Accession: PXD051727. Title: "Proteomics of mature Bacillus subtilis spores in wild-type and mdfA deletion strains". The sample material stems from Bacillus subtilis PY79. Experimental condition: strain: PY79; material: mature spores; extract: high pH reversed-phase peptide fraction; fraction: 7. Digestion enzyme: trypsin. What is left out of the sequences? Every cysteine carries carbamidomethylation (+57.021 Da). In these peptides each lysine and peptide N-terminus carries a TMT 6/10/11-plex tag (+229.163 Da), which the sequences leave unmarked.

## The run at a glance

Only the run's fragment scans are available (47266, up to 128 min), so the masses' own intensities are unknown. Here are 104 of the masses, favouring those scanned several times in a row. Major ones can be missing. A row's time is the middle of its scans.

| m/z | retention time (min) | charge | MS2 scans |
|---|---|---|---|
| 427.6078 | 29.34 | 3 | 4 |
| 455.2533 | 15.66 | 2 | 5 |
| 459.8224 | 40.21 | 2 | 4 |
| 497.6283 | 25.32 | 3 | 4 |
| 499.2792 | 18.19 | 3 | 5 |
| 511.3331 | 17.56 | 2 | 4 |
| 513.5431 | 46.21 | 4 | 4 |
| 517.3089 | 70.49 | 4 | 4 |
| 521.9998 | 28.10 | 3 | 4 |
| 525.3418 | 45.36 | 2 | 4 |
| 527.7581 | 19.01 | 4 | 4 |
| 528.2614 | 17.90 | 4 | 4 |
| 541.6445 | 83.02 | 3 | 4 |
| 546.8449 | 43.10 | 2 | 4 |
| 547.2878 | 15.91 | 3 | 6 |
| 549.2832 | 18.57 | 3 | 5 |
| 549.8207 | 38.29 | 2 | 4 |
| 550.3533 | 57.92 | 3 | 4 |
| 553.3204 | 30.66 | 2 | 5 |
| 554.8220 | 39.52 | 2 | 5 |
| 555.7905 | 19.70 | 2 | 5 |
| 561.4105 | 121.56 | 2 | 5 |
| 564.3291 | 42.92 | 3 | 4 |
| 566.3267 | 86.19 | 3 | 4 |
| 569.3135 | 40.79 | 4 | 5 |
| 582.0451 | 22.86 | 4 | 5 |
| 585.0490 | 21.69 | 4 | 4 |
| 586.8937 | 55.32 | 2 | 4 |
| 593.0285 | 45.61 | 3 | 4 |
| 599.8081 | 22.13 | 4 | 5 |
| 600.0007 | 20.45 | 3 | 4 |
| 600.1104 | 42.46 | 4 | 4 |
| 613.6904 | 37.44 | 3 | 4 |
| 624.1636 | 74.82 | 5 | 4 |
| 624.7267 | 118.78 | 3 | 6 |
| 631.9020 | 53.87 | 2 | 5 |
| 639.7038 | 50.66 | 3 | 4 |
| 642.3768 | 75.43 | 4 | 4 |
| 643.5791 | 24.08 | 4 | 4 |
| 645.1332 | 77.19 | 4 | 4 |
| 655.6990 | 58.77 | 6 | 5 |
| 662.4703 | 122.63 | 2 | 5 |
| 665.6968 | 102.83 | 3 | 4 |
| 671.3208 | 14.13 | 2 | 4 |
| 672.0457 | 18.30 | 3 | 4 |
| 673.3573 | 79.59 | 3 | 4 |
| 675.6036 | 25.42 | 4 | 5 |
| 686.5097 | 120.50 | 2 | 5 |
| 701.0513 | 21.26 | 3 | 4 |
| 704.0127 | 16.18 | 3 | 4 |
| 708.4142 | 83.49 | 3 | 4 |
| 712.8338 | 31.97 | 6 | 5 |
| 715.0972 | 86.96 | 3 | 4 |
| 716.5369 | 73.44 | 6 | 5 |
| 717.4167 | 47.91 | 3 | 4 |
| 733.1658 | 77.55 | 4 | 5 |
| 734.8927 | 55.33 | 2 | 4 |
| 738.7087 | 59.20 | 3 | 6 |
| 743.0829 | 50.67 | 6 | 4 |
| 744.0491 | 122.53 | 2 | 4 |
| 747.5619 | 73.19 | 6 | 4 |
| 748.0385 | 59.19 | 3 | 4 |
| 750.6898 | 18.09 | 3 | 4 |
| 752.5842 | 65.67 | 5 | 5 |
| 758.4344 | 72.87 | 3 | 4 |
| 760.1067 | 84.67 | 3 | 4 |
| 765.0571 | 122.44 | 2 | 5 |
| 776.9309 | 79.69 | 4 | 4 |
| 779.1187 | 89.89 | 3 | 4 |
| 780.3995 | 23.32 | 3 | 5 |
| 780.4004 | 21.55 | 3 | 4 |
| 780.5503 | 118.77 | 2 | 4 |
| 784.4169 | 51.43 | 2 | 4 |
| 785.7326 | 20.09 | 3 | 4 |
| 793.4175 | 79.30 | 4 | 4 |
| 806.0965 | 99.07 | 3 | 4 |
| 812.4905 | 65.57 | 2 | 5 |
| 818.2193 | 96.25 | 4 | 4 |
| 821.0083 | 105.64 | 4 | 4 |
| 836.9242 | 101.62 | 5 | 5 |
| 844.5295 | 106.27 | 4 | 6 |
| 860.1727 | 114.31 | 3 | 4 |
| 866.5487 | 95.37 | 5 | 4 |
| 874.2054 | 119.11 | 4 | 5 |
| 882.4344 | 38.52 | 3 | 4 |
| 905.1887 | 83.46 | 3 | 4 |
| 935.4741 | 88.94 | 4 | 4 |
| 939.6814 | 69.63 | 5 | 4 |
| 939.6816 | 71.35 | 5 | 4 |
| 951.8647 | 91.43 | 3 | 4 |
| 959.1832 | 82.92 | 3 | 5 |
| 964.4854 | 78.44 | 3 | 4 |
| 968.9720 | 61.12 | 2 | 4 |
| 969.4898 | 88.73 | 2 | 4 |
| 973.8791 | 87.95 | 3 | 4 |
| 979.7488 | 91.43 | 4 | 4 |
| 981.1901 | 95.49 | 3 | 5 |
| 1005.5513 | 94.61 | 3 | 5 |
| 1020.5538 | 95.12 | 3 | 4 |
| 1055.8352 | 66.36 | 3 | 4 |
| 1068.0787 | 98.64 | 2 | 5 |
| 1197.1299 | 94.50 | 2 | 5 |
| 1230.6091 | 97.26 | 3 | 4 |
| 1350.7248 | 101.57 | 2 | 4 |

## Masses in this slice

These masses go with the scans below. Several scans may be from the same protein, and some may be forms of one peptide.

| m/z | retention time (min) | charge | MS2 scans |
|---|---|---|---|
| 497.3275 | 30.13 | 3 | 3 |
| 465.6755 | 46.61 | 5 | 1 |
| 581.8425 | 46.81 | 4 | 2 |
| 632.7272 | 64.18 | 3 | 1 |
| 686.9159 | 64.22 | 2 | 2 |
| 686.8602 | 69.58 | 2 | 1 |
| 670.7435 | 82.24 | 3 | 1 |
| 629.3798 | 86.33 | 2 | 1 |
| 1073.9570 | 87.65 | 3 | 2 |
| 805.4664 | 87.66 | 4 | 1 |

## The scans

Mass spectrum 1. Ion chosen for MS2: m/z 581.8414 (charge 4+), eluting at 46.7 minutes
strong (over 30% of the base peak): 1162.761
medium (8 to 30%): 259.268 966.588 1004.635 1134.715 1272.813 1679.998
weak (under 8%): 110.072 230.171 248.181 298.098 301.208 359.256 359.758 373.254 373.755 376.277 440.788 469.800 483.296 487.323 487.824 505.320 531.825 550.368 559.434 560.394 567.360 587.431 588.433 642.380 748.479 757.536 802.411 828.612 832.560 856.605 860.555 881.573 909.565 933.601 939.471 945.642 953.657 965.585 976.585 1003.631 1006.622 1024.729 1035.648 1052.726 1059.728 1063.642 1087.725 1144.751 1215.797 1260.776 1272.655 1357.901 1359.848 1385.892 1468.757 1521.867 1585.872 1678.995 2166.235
Putative IDs:
  KIGVPVYGIHCHEK - secure, 99%
Peak identities:
110.072 imm H
230.171 intact tag
376.277 y1+
505.320 y2+
559.434 a1+
587.431 b1+
642.380 y3+
757.536 b3+
802.411 y4+
828.612 a4+
856.605 b4+
939.471 y5+
953.657 b5+
1024.729 a6+
1052.726 b6+
1215.797 b7+
1272.813 b8+
1357.901 a9+
1385.892 b9+
1468.757 y10+

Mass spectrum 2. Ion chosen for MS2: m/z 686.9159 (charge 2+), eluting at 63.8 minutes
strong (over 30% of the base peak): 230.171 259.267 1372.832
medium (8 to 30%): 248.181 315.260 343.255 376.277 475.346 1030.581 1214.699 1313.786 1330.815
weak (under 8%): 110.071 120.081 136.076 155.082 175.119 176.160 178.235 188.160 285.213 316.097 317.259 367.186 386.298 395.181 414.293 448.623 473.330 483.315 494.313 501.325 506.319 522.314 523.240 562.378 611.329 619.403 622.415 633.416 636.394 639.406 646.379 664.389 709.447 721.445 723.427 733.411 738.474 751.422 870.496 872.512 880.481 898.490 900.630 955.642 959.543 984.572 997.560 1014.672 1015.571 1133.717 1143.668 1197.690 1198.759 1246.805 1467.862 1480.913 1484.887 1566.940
Putative IDs:
  IASYSFVK - secure, 99%
Peak identities:
120.081 imm F
136.076 imm Y
230.171 intact tag
315.260 a1+
343.255 b1+
376.277 y1+
386.298 a2+
414.293 b2+
473.330 a3+
475.346 y2+
483.315 b3-H2O+
501.325 b3+
622.415 y3+
636.394 a4+
646.379 b4-H2O+
664.389 b4+
709.447 y4+
723.427 a5+
733.411 b5-H2O+
751.422 b5+
870.496 a6+
872.512 y5+
880.481 b6-H2O+
898.490 b6+
959.543 y6+
997.560 b7+
1030.581 y7+
1372.832 parent+

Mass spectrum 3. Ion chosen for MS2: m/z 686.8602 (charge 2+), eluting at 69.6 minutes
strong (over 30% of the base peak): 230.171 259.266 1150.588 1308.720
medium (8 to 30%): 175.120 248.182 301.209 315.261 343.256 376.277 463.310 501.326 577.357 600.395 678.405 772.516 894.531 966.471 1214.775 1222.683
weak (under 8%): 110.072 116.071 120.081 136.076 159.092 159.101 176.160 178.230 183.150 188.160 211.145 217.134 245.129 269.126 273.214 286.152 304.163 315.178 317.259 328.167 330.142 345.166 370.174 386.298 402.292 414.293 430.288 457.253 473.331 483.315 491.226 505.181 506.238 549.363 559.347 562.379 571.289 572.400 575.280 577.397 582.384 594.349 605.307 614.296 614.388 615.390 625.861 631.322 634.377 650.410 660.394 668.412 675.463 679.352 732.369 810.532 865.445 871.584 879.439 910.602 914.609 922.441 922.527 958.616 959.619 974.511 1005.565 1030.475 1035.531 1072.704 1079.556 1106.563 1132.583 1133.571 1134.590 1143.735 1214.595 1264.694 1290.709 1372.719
Putative IDs:
  ISFTPFM[Oxidation]ER - probable, 90%
Peak identities:
120.081 imm F
175.120 y1+
230.171 intact tag
286.152 y2-H2O+
304.163 y2+
315.261 a1+
343.256 b1+
402.292 a2+
430.288 b2+
549.363 a3+
559.347 b3-H2O+
577.357 b3+
631.322 y5-CH4SO+
650.410 a4+
660.394 b4-H2O+
678.405 b4+
732.369 y6-CH4SO+
879.439 y7-CH4SO+
894.531 a6+
922.527 b6+
966.471 y8-CH4SO+
1005.565 b7-CH4SO+
1030.475 y8+
1372.719 parent+
Probably mixed in: ALSVPLVSK, 2+, precursor 686.45. Ions: y1+ 376.277, b2+ 414.293, y2+ 463.310, b3+ 501.326, y3+ 562.379, b4+ 600.395, y4+ 675.463, y5+ 772.516, b6+ 810.532, y6+ 871.584, y7+ 958.616

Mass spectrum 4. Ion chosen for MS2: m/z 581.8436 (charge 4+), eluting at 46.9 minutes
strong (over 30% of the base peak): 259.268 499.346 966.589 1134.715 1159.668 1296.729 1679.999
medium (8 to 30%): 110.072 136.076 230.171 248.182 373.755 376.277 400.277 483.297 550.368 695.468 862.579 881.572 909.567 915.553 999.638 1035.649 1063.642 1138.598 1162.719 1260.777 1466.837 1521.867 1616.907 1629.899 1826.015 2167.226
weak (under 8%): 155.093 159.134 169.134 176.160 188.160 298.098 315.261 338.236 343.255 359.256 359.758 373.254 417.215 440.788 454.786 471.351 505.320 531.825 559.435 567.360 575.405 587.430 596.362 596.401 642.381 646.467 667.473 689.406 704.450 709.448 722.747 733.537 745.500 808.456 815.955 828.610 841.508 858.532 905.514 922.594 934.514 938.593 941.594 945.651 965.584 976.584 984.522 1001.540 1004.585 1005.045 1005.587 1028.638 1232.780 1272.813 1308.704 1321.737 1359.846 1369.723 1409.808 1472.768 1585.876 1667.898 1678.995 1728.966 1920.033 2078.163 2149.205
Putative IDs:
  IGVPVYGIHCHEKK - secure, 99%
Peak identities:
110.072 imm H
136.076 imm Y
230.171 intact tag
315.261 a1+
343.255 b1+
376.277 y1+
400.277 b2+
417.215 internal PVYG
471.351 a3+
499.346 b3+
596.401 b4+
667.473 a5+
695.468 b5+
733.537 y2+
858.532 b6+
862.579 y3+
915.553 b7+
999.638 y4+
1028.638 b8+
1159.668 y5+
1296.729 y6+
1409.808 y7+
1466.837 y8+
1629.899 y9+
1728.966 y10+
1826.015 y11+

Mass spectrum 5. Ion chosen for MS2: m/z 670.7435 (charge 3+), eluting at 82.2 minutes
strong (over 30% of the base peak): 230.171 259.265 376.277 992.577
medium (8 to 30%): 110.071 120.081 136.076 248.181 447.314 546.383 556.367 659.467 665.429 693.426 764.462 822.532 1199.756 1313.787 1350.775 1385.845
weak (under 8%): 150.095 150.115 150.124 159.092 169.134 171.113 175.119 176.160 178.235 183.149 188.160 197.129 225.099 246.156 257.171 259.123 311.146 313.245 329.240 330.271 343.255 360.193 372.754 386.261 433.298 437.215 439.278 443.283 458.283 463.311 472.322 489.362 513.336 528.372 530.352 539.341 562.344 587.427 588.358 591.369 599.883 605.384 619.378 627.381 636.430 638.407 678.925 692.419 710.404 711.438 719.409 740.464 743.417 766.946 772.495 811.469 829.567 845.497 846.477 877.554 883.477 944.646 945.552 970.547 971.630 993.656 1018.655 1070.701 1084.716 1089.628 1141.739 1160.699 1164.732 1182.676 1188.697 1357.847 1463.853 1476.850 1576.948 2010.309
Putative IDs:
  VNIHALDPVYIVAK - secure, 99%
Peak identities:
110.071 imm H
136.076 imm Y
169.134 internal PV-CO
171.113 internal VA
197.129 internal PV
230.171 intact tag
329.240 b1+
360.193 internal PVY
376.277 y1+
437.215 internal HALD
439.278 b6++
443.283 b2+
447.314 y2+
528.372 a3+
539.341 b3-NH3+
546.383 y3+
556.367 b3+
659.467 y4+
665.429 a4+
693.426 b4+
764.462 b5+
822.532 y5+
877.554 b6+
992.577 b7+
1018.655 y7+
1089.628 b8+
1160.699 a9+
1188.697 b9+

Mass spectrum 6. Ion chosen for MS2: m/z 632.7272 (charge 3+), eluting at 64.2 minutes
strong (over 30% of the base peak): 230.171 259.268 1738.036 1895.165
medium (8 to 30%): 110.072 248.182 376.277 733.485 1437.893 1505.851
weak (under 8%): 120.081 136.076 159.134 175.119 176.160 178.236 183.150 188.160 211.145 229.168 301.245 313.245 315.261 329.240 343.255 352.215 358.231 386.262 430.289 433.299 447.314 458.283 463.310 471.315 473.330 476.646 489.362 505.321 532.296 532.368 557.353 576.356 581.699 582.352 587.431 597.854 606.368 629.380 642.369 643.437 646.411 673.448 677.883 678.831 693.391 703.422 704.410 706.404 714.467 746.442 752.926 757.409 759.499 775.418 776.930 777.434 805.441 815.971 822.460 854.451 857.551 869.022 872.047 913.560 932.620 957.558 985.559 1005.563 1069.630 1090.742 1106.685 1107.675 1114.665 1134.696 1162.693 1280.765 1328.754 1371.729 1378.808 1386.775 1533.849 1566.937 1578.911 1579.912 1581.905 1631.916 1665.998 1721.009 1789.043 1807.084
Putative IDs:
  VEPSYKPFLK with an M+1 precursor - probable, 85%
Peak identities:
120.081 imm F
136.076 imm Y
230.171 intact tag
301.245 a1+
329.240 b1+
376.277 y1+
430.289 a2+
458.283 b2+
489.362 y2+
642.369 b4+
733.485 y4+
777.434 a5+
805.441 b5+
1090.742 y5+
1134.696 a6+
1162.693 b6+
1437.893 y8+
1566.937 y9+
1895.165 parent+

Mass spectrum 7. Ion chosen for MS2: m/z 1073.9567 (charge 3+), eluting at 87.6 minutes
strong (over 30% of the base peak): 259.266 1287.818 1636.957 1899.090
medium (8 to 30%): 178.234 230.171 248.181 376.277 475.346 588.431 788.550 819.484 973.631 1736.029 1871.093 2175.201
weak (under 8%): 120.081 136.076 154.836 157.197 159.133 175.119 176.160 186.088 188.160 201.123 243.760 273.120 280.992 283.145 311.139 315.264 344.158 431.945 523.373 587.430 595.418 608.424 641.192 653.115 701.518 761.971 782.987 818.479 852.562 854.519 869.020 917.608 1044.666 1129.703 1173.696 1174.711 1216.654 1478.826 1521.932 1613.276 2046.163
Putative IDs:
  KKEVDFSDVYFEAGQSLLVK with an M+1 precursor - secure, 99%
Peak identities:
120.081 imm F
136.076 imm Y
186.088 internal GQ
201.123 internal SL
230.171 intact tag
273.120 internal GQS
283.145 internal YF-CO
311.139 internal YF
344.158 internal AGQS
376.277 y1+
475.346 y2+
587.430 b1+
588.431 y3+
701.518 y4+
788.550 y5+
973.631 y7+
1044.666 y8+
1287.818 b5+
1521.932 b7+
1636.957 b8+
1736.029 b9+
1871.093 a10+
1899.090 b10+
2046.163 b11+
2175.201 b12+

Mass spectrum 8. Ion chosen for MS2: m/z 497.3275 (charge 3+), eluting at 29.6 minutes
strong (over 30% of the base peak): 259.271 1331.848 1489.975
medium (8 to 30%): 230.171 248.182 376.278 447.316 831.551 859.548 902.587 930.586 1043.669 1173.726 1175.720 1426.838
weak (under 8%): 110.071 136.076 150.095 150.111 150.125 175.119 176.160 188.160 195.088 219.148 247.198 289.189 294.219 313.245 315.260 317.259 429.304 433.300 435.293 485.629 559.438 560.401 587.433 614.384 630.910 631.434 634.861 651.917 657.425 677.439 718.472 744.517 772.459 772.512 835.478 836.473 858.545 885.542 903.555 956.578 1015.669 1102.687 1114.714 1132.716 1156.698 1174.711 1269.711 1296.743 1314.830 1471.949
Putative IDs:
  KGQSALAK - secure, 99%
Peak identities:
230.171 intact tag
294.219 b1++
376.278 y1+
429.304 y2-H2O+
447.316 y2+
559.438 a1+
560.401 y3+
587.433 b1+
631.434 y4+
718.472 y5+
744.517 a3+
772.512 b3+
831.551 a4+
859.548 b4+
885.542 y7-H2O+
902.587 a5+
903.555 y7+
930.586 b5+
1015.669 a6+
1043.669 b6+
1114.714 b7+
1489.975 parent+

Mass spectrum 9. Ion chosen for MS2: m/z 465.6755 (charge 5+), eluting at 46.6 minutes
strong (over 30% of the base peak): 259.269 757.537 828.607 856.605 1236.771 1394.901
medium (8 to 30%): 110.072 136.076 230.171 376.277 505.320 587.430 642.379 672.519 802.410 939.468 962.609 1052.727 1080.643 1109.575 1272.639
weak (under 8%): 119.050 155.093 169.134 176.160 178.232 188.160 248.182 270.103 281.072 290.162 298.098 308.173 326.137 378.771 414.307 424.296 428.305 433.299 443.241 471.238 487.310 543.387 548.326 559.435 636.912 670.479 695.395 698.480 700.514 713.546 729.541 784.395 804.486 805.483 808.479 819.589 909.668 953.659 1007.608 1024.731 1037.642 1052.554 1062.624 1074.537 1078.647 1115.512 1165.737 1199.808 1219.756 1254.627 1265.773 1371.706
The same neutral mass as scan 1, at another charge and at about the same time. Recurring here: scan 1's b4+, b5+, b6+, y1+, y2+, y3+, y4+ and y5+.
Putative IDs:
  KIGVPVYGIHCHEK - secure, 99%
Peak identities:
110.072 imm H
136.076 imm Y
230.171 intact tag
270.103 internal HC-CO
298.098 internal HC
308.173 internal GIH
376.277 y1+
471.238 internal YGIH
487.310 y2-H2O+
505.320 y2+
559.435 a1+
587.430 b1+
636.912 b8++
642.379 y3+
672.519 a2+
700.514 b2+
729.541 a3+
757.537 b3+
784.395 y4-H2O+
802.410 y4+
828.607 a4+
856.605 b4+
939.468 y5+
953.659 b5+
1024.731 a6+
1052.554 y6+
1052.727 b6+
1109.575 y7+
1254.627 y8-H2O+
1272.639 y8+
1371.706 y9+

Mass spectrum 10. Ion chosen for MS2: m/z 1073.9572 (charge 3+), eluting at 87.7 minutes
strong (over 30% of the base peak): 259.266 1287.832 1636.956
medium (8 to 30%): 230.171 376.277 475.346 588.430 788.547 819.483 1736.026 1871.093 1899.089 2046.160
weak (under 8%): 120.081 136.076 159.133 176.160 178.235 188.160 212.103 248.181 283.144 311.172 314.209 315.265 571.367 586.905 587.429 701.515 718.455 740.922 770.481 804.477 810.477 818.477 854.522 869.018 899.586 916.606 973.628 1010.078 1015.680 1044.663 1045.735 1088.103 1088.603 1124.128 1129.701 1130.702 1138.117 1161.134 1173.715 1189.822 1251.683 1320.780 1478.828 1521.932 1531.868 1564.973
Putative IDs:
  KKEVDFSDVYFEAGQSLLVK with an M+1 precursor - secure, 99%
Peak identities:
120.081 imm F
136.076 imm Y
230.171 intact tag
314.209 internal SLL
376.277 y1+
475.346 y2+
586.905 b4++
587.429 b1+
588.430 y3+
701.515 y4+
788.547 y5+
899.586 y6-NH3+
916.606 y6+
973.628 y7+
1044.663 y8+
1045.735 a3+
1088.103 b12++
1088.603 b12++ iso1
1173.715 y9+
1287.832 b5+
1320.780 y10+
1521.932 b7+
1636.956 b8+
1736.026 b9+
1871.093 a10+
1899.089 b10+
2046.160 b11+

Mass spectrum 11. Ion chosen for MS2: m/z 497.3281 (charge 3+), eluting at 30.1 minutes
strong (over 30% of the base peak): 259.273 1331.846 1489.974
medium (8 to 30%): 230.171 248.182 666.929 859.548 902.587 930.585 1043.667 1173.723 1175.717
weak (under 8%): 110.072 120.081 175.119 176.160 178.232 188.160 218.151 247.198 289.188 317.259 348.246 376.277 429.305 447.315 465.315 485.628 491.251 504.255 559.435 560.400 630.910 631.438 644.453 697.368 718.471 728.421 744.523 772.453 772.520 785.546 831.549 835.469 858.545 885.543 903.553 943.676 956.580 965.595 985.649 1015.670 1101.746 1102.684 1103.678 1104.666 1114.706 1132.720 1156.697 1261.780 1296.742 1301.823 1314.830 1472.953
The same precursor as scan 8. The peaks in common include scan 8's b6+, b7+, y1+, y2+, y3+, y4+, y5+ and y7+.
Putative IDs:
  KGQSALAK - secure, 99%
Peak identities:
230.171 intact tag
376.277 y1+
429.305 y2-H2O+
447.315 y2+
559.435 a1+
560.400 y3+
631.438 y4+
644.453 b2+
718.471 y5+
744.523 a3+
772.520 b3+
831.549 a4+
859.548 b4+
885.543 y7-H2O+
902.587 a5+
903.553 y7+
930.585 b5+
1015.670 a6+
1043.667 b6+
1114.706 b7+
1489.974 parent+

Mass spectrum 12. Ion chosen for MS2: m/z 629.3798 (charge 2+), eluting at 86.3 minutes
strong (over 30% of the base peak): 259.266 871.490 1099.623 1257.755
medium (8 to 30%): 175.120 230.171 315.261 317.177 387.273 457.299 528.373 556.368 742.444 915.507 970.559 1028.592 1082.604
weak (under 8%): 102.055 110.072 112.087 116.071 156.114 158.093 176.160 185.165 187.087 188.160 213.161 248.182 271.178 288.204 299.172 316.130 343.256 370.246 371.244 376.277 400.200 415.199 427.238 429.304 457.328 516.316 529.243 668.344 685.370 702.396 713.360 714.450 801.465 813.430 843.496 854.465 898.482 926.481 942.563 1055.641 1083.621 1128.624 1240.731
Putative IDs:
  INVWEVLR - secure, 99%
Peak identities:
102.055 imm E
112.087 imm R-NH3
158.093 y1-NH3+
175.120 y1+
185.165 internal VL-CO
213.161 internal VL
230.171 intact tag
271.178 y2-NH3+
288.204 y2+
315.261 a1+
316.130 internal WE
343.256 b1+
370.246 y3-NH3+
387.273 y3+
400.200 internal NVW
415.199 internal VWE
429.304 a2+
457.299 b2+
516.316 y4+
528.373 a3+
529.243 internal NVWE
556.368 b3+
685.370 y5-NH3+
702.396 y5+
714.450 a4+
742.444 b4+
801.465 y6+
843.496 a5+
854.465 b5-NH3+
871.490 b5+
898.482 y7-NH3+
915.507 y7+
942.563 a6+
970.559 b6+
1257.755 parent+

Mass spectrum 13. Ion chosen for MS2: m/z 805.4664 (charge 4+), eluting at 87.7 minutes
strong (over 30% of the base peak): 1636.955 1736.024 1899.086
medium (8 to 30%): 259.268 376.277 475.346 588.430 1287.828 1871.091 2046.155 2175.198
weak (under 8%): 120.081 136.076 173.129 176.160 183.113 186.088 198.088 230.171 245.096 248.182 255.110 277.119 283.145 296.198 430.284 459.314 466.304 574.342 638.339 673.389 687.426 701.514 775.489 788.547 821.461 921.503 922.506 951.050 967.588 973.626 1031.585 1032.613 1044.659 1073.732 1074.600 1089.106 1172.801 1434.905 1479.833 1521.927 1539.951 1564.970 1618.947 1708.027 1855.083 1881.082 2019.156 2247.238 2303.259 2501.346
Putative IDs:
  KKEVDFSDVYFEAGQSLLVK - secure, 99%
Peak identities:
120.081 imm F
136.076 imm Y
186.088 internal GQ
230.171 intact tag
277.119 internal FE
376.277 y1+
475.346 y2+
588.430 y3+
701.514 y4+
788.547 y5+
973.626 y7+
1044.659 y8+
1073.732 b3+
1172.801 b4+
1287.828 b5+
1434.905 b6+
1521.927 b7+
1618.947 b8-H2O+
1636.955 b8+
1708.027 a9+
1736.024 b9+
1871.091 a10+
1881.082 b10-H2O+
1899.086 b10+
2046.155 b11+
2175.198 b12+
2303.259 b14+

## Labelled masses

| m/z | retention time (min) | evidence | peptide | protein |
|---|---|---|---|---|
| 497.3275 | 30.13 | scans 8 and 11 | KGQSALAK | glnH |
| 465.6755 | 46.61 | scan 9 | KIGVPVYGIHCHEK | yabG |
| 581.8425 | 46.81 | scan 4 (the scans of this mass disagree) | IGVPVYGIHCHEKK | yabG |
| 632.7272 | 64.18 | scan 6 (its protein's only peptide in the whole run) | VEPSYKPFLK with an M+1 precursor | ylbG (rests on one peptide) |
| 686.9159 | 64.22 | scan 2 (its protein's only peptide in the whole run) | IASYSFVK | ylbG (rests on one peptide) |
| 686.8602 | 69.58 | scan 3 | ISFTPFM[Oxidation]ER | yabG |
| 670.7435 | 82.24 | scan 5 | VNIHALDPVYIVAK | yabG |
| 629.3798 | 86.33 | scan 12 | INVWEVLR | yabG |
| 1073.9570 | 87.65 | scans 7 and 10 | KKEVDFSDVYFEAGQSLLVK with an M+1 precursor | glnH |
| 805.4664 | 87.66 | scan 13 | KKEVDFSDVYFEAGQSLLVK | glnH |

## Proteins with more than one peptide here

- Scans 1, 3, 4, 5, 9 and 12: 5 peptides of Sporulation-specific protease YabG (yabG, P37548). These scans cover residues 130-144 and 233-263 of its 290 residues.
- Scans 2 and 6: 2 peptides of UPF0298 protein YlbG (ylbG, O34658). These scans cover residues 53-60 and 62-71 of its 90 residues.
- Scans 7, 8, 10, 11 and 13: 2 peptides of ABC transporter glutamine-binding protein GlnH (glnH, O34563). These scans cover residues 124-143 and 237-244 of its 273 residues.